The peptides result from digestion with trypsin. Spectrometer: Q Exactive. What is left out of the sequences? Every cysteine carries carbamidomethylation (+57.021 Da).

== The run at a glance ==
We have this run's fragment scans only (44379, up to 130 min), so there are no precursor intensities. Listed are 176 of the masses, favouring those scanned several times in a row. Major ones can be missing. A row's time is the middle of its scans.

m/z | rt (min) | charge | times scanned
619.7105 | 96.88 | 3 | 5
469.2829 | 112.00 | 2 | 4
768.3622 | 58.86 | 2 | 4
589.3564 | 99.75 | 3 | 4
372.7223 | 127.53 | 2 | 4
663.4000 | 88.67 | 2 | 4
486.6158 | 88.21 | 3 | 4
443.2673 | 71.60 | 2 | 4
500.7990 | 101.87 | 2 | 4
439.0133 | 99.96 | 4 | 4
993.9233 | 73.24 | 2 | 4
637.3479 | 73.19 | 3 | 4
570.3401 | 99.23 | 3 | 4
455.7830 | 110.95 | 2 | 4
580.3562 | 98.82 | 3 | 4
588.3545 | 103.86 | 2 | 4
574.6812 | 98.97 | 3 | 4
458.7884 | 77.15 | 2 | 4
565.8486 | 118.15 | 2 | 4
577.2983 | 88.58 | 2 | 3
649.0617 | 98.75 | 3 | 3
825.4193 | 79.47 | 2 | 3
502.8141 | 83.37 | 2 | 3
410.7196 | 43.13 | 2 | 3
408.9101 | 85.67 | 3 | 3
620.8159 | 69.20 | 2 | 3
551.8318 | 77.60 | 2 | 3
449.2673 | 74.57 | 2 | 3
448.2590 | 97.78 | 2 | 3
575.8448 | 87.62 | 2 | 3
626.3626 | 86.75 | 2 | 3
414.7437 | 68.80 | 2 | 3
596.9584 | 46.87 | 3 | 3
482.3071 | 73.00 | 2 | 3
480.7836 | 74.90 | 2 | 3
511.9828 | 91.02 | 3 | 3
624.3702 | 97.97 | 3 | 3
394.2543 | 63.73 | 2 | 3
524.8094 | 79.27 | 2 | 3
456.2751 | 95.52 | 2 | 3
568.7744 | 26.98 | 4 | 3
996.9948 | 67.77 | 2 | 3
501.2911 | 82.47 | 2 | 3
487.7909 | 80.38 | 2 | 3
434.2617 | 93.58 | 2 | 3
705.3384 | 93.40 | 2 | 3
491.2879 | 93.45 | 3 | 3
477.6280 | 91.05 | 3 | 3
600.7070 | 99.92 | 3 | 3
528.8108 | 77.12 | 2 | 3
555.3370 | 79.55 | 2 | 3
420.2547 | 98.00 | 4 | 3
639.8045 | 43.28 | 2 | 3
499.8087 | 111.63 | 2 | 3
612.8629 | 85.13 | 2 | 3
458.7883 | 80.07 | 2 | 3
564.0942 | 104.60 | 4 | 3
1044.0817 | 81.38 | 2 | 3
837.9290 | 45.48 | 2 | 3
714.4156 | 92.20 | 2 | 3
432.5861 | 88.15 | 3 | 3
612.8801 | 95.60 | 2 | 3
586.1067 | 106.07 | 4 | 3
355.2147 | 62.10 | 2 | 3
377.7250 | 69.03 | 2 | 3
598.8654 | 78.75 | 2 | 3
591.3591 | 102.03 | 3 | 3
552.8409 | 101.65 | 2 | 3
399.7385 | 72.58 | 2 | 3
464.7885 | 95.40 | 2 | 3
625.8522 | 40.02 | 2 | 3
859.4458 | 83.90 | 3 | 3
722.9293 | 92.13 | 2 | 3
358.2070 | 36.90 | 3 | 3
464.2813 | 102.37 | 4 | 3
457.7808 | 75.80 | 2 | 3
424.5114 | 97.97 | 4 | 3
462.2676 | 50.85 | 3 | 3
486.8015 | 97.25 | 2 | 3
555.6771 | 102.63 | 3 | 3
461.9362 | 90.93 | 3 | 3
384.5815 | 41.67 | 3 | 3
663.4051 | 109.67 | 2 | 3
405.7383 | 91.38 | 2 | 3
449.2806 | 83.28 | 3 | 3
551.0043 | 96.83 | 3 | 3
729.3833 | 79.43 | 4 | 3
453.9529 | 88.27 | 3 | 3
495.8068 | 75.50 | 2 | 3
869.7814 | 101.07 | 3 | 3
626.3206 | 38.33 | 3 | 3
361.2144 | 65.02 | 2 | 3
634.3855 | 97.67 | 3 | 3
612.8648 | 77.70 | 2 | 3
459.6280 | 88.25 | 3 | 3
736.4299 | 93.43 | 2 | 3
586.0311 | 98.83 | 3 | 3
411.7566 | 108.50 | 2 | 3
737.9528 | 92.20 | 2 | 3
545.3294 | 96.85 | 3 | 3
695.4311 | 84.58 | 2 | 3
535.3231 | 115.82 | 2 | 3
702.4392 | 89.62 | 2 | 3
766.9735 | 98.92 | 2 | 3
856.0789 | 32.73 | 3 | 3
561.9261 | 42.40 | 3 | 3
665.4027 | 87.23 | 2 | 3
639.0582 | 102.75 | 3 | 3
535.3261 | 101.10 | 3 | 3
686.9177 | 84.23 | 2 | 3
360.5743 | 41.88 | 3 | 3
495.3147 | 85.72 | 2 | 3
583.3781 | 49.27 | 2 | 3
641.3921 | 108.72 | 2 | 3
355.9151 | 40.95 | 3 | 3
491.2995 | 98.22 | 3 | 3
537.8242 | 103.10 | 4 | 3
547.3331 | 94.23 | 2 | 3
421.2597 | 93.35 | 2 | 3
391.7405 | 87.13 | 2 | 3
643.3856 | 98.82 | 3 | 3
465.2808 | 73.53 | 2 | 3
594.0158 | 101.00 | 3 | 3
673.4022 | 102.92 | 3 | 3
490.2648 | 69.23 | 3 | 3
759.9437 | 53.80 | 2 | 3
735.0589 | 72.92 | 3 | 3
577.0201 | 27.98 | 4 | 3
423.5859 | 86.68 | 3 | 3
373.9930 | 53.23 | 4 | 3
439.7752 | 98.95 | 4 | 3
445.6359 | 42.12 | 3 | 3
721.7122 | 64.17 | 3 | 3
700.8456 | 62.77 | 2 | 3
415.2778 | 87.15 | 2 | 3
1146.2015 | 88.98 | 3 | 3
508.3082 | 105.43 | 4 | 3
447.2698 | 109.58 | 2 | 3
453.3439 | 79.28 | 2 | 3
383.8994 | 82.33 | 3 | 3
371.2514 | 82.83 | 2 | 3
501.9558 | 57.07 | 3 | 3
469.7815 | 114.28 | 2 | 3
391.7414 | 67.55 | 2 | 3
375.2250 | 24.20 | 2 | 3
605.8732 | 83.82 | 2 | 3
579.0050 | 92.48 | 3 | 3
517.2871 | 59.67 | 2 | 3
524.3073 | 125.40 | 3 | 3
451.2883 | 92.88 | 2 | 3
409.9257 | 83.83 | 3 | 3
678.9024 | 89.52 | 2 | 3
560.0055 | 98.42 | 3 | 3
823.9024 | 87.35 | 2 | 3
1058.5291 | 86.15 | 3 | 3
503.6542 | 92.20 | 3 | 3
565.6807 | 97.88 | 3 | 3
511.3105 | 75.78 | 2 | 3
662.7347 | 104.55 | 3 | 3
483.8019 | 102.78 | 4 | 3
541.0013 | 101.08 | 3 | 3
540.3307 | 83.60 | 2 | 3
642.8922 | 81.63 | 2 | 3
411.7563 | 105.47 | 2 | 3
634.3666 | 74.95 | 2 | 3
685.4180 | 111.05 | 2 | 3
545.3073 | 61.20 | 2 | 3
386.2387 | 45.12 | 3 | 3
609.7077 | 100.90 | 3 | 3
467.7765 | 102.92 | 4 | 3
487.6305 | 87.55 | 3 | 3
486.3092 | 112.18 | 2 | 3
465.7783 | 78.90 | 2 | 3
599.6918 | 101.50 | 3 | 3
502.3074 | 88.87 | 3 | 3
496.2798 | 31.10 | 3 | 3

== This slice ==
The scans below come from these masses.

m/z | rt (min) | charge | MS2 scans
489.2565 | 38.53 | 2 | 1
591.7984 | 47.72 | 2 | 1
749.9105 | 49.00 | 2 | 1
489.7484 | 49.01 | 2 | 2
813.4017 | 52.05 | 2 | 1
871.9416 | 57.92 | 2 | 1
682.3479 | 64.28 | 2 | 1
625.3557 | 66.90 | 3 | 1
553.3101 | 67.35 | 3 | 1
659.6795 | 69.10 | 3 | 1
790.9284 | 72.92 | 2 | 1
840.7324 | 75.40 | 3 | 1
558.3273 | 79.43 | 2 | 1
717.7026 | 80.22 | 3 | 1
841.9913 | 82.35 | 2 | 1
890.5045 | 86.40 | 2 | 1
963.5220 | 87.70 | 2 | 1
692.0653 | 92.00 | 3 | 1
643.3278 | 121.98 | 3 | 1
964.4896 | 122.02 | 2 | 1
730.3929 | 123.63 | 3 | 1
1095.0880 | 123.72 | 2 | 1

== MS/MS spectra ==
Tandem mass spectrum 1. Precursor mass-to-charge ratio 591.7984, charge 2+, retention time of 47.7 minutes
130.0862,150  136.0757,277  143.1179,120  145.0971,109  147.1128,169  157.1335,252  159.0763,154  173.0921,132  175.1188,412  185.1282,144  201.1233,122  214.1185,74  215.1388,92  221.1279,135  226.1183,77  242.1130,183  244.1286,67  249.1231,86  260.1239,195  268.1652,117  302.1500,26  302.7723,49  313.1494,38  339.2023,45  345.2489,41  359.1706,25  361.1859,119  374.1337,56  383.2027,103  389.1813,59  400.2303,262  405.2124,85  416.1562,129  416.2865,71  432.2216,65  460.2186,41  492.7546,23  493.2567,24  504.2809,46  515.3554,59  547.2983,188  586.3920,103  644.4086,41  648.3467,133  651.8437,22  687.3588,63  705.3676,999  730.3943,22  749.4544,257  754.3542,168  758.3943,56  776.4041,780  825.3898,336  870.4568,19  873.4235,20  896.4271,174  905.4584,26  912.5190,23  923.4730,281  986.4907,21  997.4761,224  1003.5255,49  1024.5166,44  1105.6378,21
Marked peaks:
175.12,y1
400.23,y4
547.30,y5
648.35,y6
705.37,y7
776.40,y8
923.47,y9
1024.52,y10
159.08,b2
260.12,b3
383.20,y4-NH3
687.36,y7-H2O
758.39,y8-H2O
905.46,y9-H2O
242.11,b3-H2O
389.18,b4-H2O
460.22,b5-H2O
221.13,internal-TF-CO
226.12,internal-PAG
249.12,internal-TF
Best candidate: TGTFAGTFPAGR [high]

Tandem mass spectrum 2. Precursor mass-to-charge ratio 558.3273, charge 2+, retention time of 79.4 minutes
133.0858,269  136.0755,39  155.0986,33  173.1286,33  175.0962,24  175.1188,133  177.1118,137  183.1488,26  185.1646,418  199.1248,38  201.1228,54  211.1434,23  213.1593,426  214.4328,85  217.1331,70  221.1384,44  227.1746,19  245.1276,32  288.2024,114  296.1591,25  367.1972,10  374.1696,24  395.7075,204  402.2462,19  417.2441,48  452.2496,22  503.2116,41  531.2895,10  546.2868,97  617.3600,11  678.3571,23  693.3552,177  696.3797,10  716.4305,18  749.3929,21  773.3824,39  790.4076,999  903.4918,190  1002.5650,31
Marked peaks:
175.12,y1
288.20,y2
417.24,y3
546.29,y4
693.36,y5
790.41,y6
395.71,y6++
903.49,y7
452.25,y7++
1002.57,y8
213.16,b2
773.38,y6-NH3
185.16,a2
183.15,internal-IP-CO
211.14,internal-IP
217.13,internal-PF-CO
245.13,internal-PF
374.17,internal-PFE
503.21,internal-PFEE
Best candidate: LVIPFEELR [high]

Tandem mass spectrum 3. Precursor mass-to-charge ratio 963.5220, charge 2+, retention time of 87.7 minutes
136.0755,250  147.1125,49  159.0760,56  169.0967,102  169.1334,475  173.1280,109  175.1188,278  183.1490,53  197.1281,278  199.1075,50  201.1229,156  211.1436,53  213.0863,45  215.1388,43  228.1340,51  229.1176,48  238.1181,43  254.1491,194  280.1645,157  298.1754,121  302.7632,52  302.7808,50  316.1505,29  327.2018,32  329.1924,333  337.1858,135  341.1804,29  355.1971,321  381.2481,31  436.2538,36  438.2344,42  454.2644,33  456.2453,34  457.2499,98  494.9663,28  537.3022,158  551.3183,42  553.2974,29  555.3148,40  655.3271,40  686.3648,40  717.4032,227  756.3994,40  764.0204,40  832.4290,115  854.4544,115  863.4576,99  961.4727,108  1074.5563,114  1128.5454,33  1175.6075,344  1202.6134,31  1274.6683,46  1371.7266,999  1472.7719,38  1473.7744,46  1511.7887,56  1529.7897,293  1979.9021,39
Marked peaks:
175.12,y1
329.19,y3
457.25,y4
717.40,y6
832.43,y7
961.47,y8
1074.56,y9
1175.61,y10
1274.67,y11
1371.73,y12
686.36,y12++
1472.77,y13
1529.79,y14
863.46,y16++
201.12,b2
298.18,b3
454.26,b5
555.31,b6
1511.79,y14-H2O
756.40,y14-H2O++
854.45,y16-H2O++
280.16,b3-H2O
436.25,b5-H2O
537.30,b6-H2O
173.13,a2
159.08,internal-GT
169.13,internal-PV-CO
197.13,internal-PV
199.11,internal-TP
215.14,internal-TL
254.15,internal-PVG
355.20,internal-TPVG
551.32,internal-PVGTPV
655.33,internal-PVTLED
1473.77,y13 iso1
Best candidate: VTPVGTPVTLEDFLQPGR [high]

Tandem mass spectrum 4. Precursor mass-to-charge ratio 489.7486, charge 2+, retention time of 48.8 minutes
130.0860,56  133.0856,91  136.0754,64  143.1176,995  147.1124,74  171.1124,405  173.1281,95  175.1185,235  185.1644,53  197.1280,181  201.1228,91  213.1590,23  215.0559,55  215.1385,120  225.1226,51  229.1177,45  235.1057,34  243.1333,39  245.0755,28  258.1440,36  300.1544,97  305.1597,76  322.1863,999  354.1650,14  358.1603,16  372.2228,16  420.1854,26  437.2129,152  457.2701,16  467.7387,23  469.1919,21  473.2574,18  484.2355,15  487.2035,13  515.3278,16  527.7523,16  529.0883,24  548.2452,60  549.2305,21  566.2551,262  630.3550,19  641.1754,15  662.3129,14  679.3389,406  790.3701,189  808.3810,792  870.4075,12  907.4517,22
Marked peaks:
175.12,y1
322.19,y2
437.21,y3
566.26,y4
679.34,y5
808.38,y6
907.45,y7
171.11,b2
300.15,b3
305.16,y2-NH3
420.19,y3-NH3
548.25,y4-H2O
549.23,y4-NH3
662.31,y5-NH3
790.37,y6-H2O
143.12,a2
201.12,internal-VQ[Deamidated]-CO
215.14,internal-Q[Deamidated]I-CO
229.12,internal-VQ[Deamidated]
243.13,internal-Q[Deamidated]I
245.08,internal-ED
358.16,internal-IED
487.20,internal-Q[Deamidated]IED
Best candidate: AVQ[Deamidated]IEDFR [high]

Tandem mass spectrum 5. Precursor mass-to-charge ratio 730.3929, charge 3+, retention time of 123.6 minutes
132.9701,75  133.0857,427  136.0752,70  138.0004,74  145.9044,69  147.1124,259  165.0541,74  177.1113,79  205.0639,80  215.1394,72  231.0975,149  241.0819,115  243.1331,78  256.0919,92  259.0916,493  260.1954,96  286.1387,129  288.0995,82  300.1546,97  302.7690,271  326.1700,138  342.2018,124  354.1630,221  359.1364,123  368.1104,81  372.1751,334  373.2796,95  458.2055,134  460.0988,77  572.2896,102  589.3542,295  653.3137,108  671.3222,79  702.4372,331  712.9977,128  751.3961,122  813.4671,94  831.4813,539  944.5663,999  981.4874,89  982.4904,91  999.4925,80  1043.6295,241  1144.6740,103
Marked peaks:
147.11,y1
260.20,y2
373.28,y3
589.35,y5
702.44,y6
831.48,y7
944.57,y8
1043.63,y9
1144.67,y10
259.09,b2
372.18,b3
671.32,b6
813.47,y7-H2O
241.08,b2-H2O
354.16,b3-H2O
653.31,b6-H2O
981.49,b10-CH4SO
231.10,a2
205.06,internal-GM[Oxidation]
215.14,internal-EI-CO
243.13,internal-EI
286.14,internal-DAV
300.15,internal-LDA
342.20,internal-ILD
982.49,b10-CH4SO iso1
Best candidate: EEILDAVAGM[Oxidation]TVLELSELIK [high]

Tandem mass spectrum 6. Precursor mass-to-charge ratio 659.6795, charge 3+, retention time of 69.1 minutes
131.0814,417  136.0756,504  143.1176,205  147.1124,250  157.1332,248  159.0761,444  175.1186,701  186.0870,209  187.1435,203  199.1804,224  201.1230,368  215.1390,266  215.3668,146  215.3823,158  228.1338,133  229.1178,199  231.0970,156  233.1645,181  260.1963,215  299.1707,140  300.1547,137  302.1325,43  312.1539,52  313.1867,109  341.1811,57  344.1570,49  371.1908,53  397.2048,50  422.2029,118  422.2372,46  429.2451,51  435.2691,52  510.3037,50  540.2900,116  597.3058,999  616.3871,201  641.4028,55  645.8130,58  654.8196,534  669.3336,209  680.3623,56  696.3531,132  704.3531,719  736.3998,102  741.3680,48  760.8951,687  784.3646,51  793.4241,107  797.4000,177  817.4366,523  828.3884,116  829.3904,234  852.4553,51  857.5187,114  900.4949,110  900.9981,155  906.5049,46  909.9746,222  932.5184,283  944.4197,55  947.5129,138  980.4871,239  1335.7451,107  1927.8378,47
Marked peaks:
175.12,y1
540.29,y4
669.33,y5
784.36,y6
980.49,y8
597.31,y10++
654.82,y11++
704.35,y12++
760.90,y13++
817.44,y14++
909.97,y16++
159.08,b2
344.16,b4
645.81,y11-H2O++
131.08,a2
186.09,internal-GQ
299.17,internal-GQI
312.15,internal-PVD
Best candidate: GTGQIIVN[Deamidated]GRPVDEFFAR [high]

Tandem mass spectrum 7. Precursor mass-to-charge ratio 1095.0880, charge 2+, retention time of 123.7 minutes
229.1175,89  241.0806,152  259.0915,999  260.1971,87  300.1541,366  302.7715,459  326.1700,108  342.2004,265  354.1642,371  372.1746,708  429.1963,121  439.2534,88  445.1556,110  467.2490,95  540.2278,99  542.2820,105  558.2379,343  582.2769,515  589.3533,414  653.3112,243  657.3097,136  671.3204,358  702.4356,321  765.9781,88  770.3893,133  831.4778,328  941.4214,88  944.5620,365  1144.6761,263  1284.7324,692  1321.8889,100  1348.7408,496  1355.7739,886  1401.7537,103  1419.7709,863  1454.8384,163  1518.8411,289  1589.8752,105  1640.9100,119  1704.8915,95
Same neutral mass as scan 5, at another charge and at about the same time. The peaks in common include scan 5's b3, b6, y2, y5, y6, y7, y8 and y10.
Marked peaks:
260.20,y2
589.35,y5
702.44,y6
831.48,y7
944.56,y8
1144.68,y10
1348.74,y12
1419.77,y13
1518.84,y14
1589.88,y15
1704.89,y16
259.09,b2
372.17,b3
671.32,b6
770.39,b7
1284.73,y12-CH4SO
1355.77,y13-CH4SO
1401.75,y13-H2O
1454.84,y14-CH4SO
1640.91,y16-CH4SO
241.08,b2-H2O
354.16,b3-H2O
467.25,b4-H2O
582.28,b5-H2O
653.31,b6-H2O
229.12,internal-LD
300.15,internal-LDA
342.20,internal-ILD
Best candidate: EEILDAVAGM[Oxidation]TVLELSELIK [high]

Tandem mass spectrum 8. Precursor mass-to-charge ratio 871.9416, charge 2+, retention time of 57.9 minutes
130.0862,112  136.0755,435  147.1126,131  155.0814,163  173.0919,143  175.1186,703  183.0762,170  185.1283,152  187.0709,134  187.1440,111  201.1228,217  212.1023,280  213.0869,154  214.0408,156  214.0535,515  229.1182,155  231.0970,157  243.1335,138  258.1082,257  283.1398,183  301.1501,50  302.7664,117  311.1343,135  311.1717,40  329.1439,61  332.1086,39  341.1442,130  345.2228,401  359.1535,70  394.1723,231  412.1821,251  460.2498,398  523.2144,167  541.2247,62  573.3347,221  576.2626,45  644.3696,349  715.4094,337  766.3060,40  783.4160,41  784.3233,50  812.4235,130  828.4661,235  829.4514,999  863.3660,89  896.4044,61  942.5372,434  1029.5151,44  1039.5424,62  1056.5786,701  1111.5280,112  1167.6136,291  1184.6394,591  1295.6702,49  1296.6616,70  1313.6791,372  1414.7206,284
Marked peaks:
175.12,y1
345.22,y3
460.25,y4
573.33,y5
644.37,y6
715.41,y7
829.45,y8
942.54,y9
1056.58,y10
1184.64,y11
1313.68,y12
1414.72,y13
258.11,b3
329.14,b4
812.42,y8-NH3
1039.54,y10-NH3
1167.61,y11-NH3
1295.67,y12-H2O
1296.66,y12-NH3
183.08,b2-H2O
311.13,b4-H2O
412.18,b5-H2O
541.22,b6-H2O
896.40,b9-H2O
173.09,a2
301.15,a4
185.13,internal-AI
187.07,internal-DA
201.12,internal-ID-CO
213.09,internal-TE-H2O
229.12,internal-ID
231.10,internal-TE
341.14,internal-TEQ-H2O
359.15,internal-TEQ
Best candidate: EAGATEQNINAAIDAVR [high]

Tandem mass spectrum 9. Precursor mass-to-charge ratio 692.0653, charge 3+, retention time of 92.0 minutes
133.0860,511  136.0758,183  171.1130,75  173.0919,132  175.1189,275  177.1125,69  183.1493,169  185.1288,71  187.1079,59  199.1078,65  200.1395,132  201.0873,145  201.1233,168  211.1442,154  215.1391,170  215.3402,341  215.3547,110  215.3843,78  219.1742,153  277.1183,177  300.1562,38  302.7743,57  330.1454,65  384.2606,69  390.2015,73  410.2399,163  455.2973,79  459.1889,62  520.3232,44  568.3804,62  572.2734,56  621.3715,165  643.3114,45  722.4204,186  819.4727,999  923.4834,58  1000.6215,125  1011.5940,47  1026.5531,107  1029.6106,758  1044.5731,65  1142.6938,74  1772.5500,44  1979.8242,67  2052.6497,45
Marked peaks:
175.12,y1
520.32,y4
621.37,y5
722.42,y6
819.47,y7
410.24,y7++
1029.61,y9
1142.69,y10
201.09,b2
1044.57,b10
1011.59,y9-H2O
330.15,b3-H2O
459.19,b4-H2O
572.27,b5-H2O
643.31,b6-H2O
1026.55,b10-H2O
173.09,a2
171.11,internal-PT-CO
183.15,internal-LP-CO
185.13,internal-LA
199.11,internal-PT
200.14,internal-AK
211.14,internal-LP
277.12,internal-FE
300.16,internal-PTT
384.26,internal-AAKL
390.20,internal-FEL
Best candidate: EAFELAAAKLPIPTTFVVR isolated at M+1 [fairly high]

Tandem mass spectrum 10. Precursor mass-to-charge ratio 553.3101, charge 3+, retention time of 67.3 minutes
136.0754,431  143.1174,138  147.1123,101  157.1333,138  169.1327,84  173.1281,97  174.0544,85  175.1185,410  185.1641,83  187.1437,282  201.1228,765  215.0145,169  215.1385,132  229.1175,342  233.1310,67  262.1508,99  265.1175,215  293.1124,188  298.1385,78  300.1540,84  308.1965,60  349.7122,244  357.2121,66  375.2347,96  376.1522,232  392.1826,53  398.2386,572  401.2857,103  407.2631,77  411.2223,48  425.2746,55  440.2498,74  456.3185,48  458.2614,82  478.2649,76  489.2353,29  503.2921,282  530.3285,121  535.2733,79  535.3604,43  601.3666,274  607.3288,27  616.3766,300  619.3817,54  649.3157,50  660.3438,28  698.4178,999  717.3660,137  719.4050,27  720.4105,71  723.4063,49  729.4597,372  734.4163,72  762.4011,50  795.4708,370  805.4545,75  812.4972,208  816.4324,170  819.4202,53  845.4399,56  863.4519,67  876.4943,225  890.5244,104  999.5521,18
Marked peaks:
175.12,y1
401.29,y3
530.33,y4
601.37,y5
698.42,y6
349.71,y6++
795.47,y7
398.24,y7++
293.11,b2
649.32,b5
762.40,b6
863.45,b7
440.25,y8-NH3++
845.44,b7-H2O
265.12,a2
187.14,internal-LT-CO
201.12,internal-DL-CO
215.14,internal-LT
229.12,internal-DL
298.14,internal-PAE
357.21,internal-IKD
411.22,internal-PAEI
458.26,internal-KDLT
136.08,Imm-Y
Best candidate: YEIKDLTPPAEILR [high]

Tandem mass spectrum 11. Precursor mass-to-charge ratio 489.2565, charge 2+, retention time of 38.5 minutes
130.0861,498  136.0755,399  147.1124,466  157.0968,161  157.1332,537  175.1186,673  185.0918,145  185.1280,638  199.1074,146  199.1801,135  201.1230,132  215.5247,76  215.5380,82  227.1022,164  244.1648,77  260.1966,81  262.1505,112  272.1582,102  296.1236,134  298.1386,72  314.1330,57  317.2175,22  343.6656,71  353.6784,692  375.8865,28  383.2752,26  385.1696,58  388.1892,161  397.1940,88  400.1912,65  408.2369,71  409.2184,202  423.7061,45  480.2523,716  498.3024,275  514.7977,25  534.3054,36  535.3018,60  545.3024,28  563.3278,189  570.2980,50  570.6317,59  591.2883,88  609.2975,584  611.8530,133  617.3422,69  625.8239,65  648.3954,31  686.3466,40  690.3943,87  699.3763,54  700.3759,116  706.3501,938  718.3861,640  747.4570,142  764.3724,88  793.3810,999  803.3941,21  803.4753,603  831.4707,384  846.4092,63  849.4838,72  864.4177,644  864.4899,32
Marked peaks:
175.12,y1
262.15,y2
409.22,y3
480.25,y4
609.30,y5
706.35,y6
353.68,y6++
793.38,y7
397.19,y7++
864.42,y8
185.13,b2
272.16,b3
803.39,b8
591.29,y5-H2O
388.19,y7-H2O++
846.41,y8-H2O
423.71,y8-H2O++
157.13,a2
244.16,a3
157.10,internal-SP-CO
185.09,internal-SP
199.11,internal-PE-CO
227.10,internal-PE
296.12,internal-SPE-H2O
298.14,internal-PEA
314.13,internal-SPE
385.17,internal-ASPE
Best candidate: IASPEAFSR [high]

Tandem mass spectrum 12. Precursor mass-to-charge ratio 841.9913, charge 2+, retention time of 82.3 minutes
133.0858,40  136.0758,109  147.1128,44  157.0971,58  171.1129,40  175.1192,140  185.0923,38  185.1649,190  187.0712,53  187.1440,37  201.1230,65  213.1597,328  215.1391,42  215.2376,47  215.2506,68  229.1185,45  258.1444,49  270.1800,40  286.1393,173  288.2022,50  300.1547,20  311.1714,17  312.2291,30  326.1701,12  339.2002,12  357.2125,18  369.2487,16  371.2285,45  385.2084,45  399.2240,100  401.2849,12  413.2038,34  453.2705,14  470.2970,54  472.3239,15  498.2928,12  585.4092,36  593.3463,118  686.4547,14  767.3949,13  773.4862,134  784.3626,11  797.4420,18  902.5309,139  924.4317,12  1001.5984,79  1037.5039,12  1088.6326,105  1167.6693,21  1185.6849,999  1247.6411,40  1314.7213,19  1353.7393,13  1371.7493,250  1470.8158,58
Marked peaks:
175.12,y1
288.20,y2
401.28,y3
472.32,y4
585.41,y5
686.45,y6
773.49,y7
902.53,y8
1001.60,y9
1088.63,y10
1185.68,y11
593.35,y11++
1314.72,y12
1371.75,y13
1470.82,y14
213.16,b2
312.23,b3
369.25,b4
498.29,b5
1167.67,y11-H2O
1353.74,y13-H2O
185.16,a2
470.30,a5
157.10,internal-VG
185.09,internal-PS
187.07,internal-GE
187.14,internal-TI-CO
201.12,internal-VE-CO
215.14,internal-TI
229.12,internal-VE
270.18,internal-LVG
286.14,internal-VGE
399.22,internal-LVGE
413.20,internal-EPSV
Best candidate: VLVGEPSVESTIAILR [high]

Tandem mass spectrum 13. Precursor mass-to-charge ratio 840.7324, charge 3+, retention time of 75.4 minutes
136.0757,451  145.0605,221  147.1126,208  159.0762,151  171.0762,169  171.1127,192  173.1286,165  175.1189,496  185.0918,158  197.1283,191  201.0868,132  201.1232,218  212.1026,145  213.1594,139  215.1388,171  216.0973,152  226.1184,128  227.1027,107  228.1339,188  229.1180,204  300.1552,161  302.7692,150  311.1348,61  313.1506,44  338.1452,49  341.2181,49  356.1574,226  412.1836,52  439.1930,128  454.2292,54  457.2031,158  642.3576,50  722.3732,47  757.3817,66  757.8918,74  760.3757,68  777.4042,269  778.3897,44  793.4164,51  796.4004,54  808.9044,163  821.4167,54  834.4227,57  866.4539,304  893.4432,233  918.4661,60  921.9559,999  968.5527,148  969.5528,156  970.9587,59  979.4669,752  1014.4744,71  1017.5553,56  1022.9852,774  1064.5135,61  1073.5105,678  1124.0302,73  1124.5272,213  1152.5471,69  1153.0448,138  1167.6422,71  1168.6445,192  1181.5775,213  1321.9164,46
Marked peaks:
175.12,y1
866.45,y8
757.38,y13++
821.42,y14++
893.44,y16++
921.96,y17++
979.47,y18++
1022.99,y19++
1073.51,y20++
1124.03,y21++
1152.55,y22++
145.06,b2
216.10,b3
970.96,y18-NH3++
1014.47,y19-NH3++
1064.51,y20-H2O++
356.16,b5-H2O
457.20,b6-H2O
159.08,internal-GT
226.12,internal-PGA
1124.53,y21++ iso1
1153.04,y22++ iso1
Best candidate: SGAGTTSDGGSQACFRLPGAATFFR isolated at M+1 [high]

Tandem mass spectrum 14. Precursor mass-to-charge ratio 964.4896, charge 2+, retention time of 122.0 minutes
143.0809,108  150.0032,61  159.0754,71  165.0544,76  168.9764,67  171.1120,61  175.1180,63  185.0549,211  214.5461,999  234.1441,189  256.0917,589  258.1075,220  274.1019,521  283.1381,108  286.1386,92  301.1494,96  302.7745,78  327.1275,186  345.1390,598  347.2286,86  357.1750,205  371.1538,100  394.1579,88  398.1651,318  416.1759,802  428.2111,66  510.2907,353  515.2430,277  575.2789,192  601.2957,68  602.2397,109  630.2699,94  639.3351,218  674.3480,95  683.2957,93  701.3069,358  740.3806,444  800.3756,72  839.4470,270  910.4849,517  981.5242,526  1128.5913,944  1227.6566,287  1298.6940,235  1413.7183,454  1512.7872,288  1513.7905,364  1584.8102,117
Marked peaks:
234.14,y2
347.23,y3
510.29,y4
639.34,y5
740.38,y6
839.45,y7
910.48,y8
981.52,y9
1128.59,y10
1227.66,y11
1298.69,y12
1413.72,y13
1512.79,y14
274.10,b3
345.14,b4
416.18,b5
515.24,b6
630.27,b7
701.31,b8
800.38,b9
185.05,b2-H2O
256.09,b3-H2O
327.13,b4-H2O
398.17,b5-H2O
683.30,b8-H2O
143.08,internal-AA
159.08,internal-SA
171.11,internal-AV
286.14,internal-AVD
301.15,internal-SAAA
357.18,internal-AAVD
394.16,internal-TEY
1513.79,y14 iso1
Best candidate: DSAAAVDAVFAAVTEYLSK [high]

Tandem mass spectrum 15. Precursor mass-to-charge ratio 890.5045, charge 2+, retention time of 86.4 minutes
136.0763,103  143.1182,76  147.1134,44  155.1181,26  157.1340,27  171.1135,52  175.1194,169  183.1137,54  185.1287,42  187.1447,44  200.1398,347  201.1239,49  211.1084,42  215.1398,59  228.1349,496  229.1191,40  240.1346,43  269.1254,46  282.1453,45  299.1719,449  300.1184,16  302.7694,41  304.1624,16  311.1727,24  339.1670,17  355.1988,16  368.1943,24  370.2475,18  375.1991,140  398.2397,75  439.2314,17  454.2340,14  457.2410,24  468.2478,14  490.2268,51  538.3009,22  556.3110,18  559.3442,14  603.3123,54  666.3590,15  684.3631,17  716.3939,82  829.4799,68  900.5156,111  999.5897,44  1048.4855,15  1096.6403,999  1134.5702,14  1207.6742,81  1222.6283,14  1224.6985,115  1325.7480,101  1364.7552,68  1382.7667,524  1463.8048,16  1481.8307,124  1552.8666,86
Marked peaks:
175.12,y1
304.16,y2
375.20,y3
490.23,y4
603.31,y5
716.39,y6
829.48,y7
900.52,y8
999.59,y9
1096.64,y10
1224.70,y11
1325.75,y12
1382.77,y13
1481.83,y14
1552.87,y15
228.13,b2
299.17,b3
398.24,b4
556.31,b6
684.36,b7
1207.67,y11-NH3
1364.76,y13-H2O
211.11,b2-NH3
282.15,b3-NH3
538.30,b6-H2O
666.36,b7-H2O
200.14,a2
370.25,a4
143.12,internal-AV-CO
157.13,internal-IA-CO
171.11,internal-AV
185.13,internal-IA
201.12,internal-LD-CO
229.12,internal-LD
Best candidate: NIAVGTQPVALLLDAER [high]

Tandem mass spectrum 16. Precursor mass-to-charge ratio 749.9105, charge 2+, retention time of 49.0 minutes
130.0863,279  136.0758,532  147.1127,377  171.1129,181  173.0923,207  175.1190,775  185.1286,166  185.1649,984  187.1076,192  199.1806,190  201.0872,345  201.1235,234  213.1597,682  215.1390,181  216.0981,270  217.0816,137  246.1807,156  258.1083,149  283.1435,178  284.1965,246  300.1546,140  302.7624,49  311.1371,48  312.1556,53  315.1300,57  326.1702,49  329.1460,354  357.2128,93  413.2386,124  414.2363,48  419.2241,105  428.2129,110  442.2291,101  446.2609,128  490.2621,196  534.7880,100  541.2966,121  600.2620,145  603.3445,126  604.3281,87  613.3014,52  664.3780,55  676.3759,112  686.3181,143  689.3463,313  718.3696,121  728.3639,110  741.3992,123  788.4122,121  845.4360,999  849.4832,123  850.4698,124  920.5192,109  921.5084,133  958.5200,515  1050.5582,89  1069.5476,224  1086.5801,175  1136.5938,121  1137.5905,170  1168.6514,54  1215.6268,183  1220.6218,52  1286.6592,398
Marked peaks:
147.11,y1
246.18,y2
446.26,y4
689.35,y6
788.41,y7
845.44,y8
958.52,y9
1086.58,y10
1215.63,y11
1286.66,y12
213.16,b2
284.20,b3
413.24,b4
541.30,b5
130.09,y1-NH3
357.21,y3-H2O
1069.55,y10-NH3
534.79,y10-H2O++
185.16,a2
741.40,parent-NH3++
171.11,internal-VA
173.09,internal-AE-CO
201.09,internal-AE
258.11,internal-EQ
300.15,internal-VAE
311.14,internal-AEQ-H2O
315.13,internal-NEA
329.15,internal-AEQ
428.21,internal-VAEQ
442.23,internal-AEQL
Best candidate: IVAEQLGVNEAEVK [high]

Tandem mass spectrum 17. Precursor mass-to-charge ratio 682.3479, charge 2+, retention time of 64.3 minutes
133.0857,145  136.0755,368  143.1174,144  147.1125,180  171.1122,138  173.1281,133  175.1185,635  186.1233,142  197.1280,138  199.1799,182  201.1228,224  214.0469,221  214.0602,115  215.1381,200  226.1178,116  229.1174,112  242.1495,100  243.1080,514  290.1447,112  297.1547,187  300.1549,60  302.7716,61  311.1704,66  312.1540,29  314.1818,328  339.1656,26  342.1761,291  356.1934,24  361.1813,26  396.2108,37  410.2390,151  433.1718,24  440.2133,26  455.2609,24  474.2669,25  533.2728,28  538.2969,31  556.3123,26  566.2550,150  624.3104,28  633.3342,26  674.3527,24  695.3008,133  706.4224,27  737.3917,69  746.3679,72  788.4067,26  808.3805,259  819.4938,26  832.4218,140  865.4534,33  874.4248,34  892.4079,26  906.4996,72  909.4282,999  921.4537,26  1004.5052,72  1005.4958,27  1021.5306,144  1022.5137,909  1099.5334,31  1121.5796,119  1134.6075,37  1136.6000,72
Marked peaks:
175.12,y1
290.14,y2
566.26,y4
695.30,y5
808.38,y6
909.43,y7
1022.51,y8
1121.58,y9
243.11,b3
342.18,b4
455.26,b5
556.31,b6
892.41,y7-NH3
1004.51,y8-H2O
538.30,b6-H2O
314.18,a4
197.13,internal-IT-H2O
215.14,internal-IT
Best candidate: AGNVITLEFEDR [high]

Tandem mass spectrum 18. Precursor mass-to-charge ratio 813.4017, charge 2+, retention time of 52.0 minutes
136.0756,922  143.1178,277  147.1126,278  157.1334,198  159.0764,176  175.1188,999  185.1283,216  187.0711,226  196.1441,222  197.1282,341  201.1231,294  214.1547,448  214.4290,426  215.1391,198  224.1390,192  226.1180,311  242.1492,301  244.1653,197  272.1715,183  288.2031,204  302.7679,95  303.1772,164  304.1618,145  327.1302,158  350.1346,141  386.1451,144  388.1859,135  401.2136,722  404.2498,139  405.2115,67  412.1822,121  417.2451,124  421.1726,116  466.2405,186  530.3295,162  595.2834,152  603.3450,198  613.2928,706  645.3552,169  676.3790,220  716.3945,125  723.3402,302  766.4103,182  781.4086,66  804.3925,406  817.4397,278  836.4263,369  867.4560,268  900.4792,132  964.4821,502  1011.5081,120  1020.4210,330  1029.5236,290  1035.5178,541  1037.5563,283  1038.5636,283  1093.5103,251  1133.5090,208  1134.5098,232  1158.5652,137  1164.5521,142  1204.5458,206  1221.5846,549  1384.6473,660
Marked peaks:
175.12,y1
303.18,y3
466.24,y4
595.28,y5
723.34,y6
836.43,y7
964.48,y8
1035.52,y9
1164.55,y10
1221.58,y11
1384.65,y12
242.15,b2
405.21,b3
224.14,b2-H2O
388.19,b3-NH3
214.15,a2
804.39,parent-H2O++
159.08,internal-GE-CO
187.07,internal-GE
350.13,internal-YGE
421.17,internal-QEY
136.08,Imm-Y
Best candidate: QLYGEAQLQEYGAR [high]
Likely also present: NDPQGEKNTEDGIGLTYAQGLSK, charge 3, m/z 812.40; its peaks: y1 147.11, b3 327.13, y4 404.25, y6 603.35, y7 766.41, y8 867.46, y10 1037.56

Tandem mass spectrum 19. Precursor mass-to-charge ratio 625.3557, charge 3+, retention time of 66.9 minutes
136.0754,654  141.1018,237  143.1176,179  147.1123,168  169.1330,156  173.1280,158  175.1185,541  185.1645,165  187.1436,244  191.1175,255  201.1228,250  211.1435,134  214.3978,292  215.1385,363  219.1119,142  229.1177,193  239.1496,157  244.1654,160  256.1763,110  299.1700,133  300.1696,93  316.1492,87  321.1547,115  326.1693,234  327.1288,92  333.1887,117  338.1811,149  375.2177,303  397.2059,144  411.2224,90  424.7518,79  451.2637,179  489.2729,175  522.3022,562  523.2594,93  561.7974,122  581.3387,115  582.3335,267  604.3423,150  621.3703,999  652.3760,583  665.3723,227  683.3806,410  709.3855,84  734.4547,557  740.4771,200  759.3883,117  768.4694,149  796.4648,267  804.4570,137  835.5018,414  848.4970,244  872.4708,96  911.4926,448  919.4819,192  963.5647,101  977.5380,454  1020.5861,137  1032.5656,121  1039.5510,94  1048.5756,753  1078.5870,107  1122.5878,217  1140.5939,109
Marked peaks:
175.12,y1
338.18,y2
451.26,y3
522.30,y4
621.37,y5
734.45,y6
835.50,y7
963.56,y8
1078.59,y9
256.18,b2
582.33,b6
683.38,b7
796.46,b8
911.49,b9
1039.55,b10
1140.59,b11
321.15,y2-NH3
604.34,y5-NH3
239.15,b2-NH3
665.37,b7-H2O
333.19,b7-H2O++
1122.59,b11-H2O
561.80,b11-H2O++
768.47,a8
187.14,internal-TL-CO
201.12,internal-LD-CO
215.14,internal-TL
229.12,internal-LD
136.08,Imm-Y
Best candidate: VRPASATLDQTIVAIYR [high]

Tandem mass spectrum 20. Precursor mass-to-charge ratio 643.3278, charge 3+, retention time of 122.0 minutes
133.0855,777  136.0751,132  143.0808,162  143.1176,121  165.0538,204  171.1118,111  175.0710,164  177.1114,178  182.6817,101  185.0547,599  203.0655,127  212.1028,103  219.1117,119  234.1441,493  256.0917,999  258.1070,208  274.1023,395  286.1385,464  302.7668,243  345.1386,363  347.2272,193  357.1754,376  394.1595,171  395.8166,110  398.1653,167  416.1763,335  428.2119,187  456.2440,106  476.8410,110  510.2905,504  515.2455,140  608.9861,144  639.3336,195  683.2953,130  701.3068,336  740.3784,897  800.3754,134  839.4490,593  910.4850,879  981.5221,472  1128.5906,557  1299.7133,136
The same neutral mass as scan 14, in a different charge state and at about the same time. Shared peaks include that scan's y3, y4, y5, y6, y7, y8, y9 and y10.
Marked peaks:
234.14,y2
347.23,y3
510.29,y4
639.33,y5
740.38,y6
839.45,y7
910.49,y8
981.52,y9
1128.59,y10
203.07,b2
274.10,b3
345.14,b4
416.18,b5
515.25,b6
701.31,b8
800.38,b9
185.05,b2-H2O
256.09,b3-H2O
398.17,b5-H2O
683.30,b8-H2O
175.07,a2
143.08,internal-AA
143.12,internal-AV-CO
171.11,internal-AV
219.11,internal-FA
286.14,internal-AVD
357.18,internal-AAVD
394.16,internal-TEY
136.08,Imm-Y
Best candidate: DSAAAVDAVFAAVTEYLSK [high]

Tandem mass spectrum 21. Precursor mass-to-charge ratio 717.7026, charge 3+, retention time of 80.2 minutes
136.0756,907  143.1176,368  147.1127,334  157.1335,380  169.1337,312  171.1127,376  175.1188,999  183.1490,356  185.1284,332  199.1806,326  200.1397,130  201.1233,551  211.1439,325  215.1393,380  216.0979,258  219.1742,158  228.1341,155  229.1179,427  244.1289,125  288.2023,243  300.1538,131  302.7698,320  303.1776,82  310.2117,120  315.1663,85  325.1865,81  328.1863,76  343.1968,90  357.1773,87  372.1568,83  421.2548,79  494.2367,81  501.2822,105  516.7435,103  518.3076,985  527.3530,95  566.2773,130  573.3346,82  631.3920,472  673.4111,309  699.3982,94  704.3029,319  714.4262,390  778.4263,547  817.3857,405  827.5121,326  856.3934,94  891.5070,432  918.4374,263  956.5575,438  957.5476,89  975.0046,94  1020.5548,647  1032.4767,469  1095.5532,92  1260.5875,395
Marked peaks:
175.12,y1
421.25,y3
518.31,y4
631.39,y5
778.43,y6
891.51,y7
1020.55,y8
704.30,b6
817.39,b7
918.44,b8
1032.48,b9
516.74,b9++
566.28,b10++
1260.59,b11
501.28,y4-NH3
714.43,y6-CH4SO
827.51,y7-CH4SO
956.56,y8-CH4SO
315.17,internal-TNV
Best candidate: VRDEM[Oxidation]GLTNVEIM[Oxidation]IPFVR [high]

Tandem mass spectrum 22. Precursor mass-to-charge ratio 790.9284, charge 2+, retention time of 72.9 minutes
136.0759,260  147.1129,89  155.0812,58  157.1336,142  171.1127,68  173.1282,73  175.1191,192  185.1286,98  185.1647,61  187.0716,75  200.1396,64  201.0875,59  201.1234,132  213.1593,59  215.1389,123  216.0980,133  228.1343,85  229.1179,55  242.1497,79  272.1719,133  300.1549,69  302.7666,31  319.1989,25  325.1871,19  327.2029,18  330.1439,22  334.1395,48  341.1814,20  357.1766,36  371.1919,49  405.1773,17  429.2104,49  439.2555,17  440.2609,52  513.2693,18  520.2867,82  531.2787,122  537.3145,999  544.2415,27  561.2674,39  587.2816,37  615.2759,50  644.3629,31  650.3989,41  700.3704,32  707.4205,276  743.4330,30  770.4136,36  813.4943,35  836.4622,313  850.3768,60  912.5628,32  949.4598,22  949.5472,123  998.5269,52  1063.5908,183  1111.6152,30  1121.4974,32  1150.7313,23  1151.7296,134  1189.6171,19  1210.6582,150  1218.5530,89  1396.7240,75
Marked peaks:
175.12,y1
272.17,y2
440.26,y4
537.31,y5
650.40,y6
707.42,y7
836.46,y8
949.55,y9
1063.59,y10
1210.66,y11
1396.72,y13
185.13,b2
242.15,b3
371.19,b4
520.29,y5-NH3
615.28,b6-NH3
157.13,a2
171.11,internal-LG
187.07,internal-GE
200.14,internal-NL-CO
228.13,internal-NL
300.15,internal-LGE
334.14,internal-GEF
357.18,internal-NLE
Best candidate: ALGEFNLEGIPPAPR [high]

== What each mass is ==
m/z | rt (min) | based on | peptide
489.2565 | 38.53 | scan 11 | IASPEAFSR
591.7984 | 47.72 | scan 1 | TGTFAGTFPAGR
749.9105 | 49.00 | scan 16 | IVAEQLGVNEAEVK
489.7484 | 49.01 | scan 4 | AVQ[Deamidated]IEDFR
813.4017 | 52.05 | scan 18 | QLYGEAQLQEYGAR
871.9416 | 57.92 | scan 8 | EAGATEQNINAAIDAVR
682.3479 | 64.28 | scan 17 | AGNVITLEFEDR
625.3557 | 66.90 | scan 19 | VRPASATLDQTIVAIYR
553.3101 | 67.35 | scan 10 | YEIKDLTPPAEILR
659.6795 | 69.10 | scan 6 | GTGQIIVN[Deamidated]GRPVDEFFAR
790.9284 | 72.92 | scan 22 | ALGEFNLEGIPPAPR
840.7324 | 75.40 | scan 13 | SGAGTTSDGGSQACFRLPGAATFFR isolated at M+1
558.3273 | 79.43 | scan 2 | LVIPFEELR
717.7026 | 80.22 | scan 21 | VRDEM[Oxidation]GLTNVEIM[Oxidation]IPFVR
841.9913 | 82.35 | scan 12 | VLVGEPSVESTIAILR
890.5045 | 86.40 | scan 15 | NIAVGTQPVALLLDAER
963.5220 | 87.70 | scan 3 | VTPVGTPVTLEDFLQPGR
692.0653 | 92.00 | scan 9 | EAFELAAAKLPIPTTFVVR isolated at M+1
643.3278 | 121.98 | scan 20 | DSAAAVDAVFAAVTEYLSK
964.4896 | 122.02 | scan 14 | DSAAAVDAVFAAVTEYLSK
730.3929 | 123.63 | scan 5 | EEILDAVAGM[Oxidation]TVLELSELIK
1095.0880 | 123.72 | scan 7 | EEILDAVAGM[Oxidation]TVLELSELIK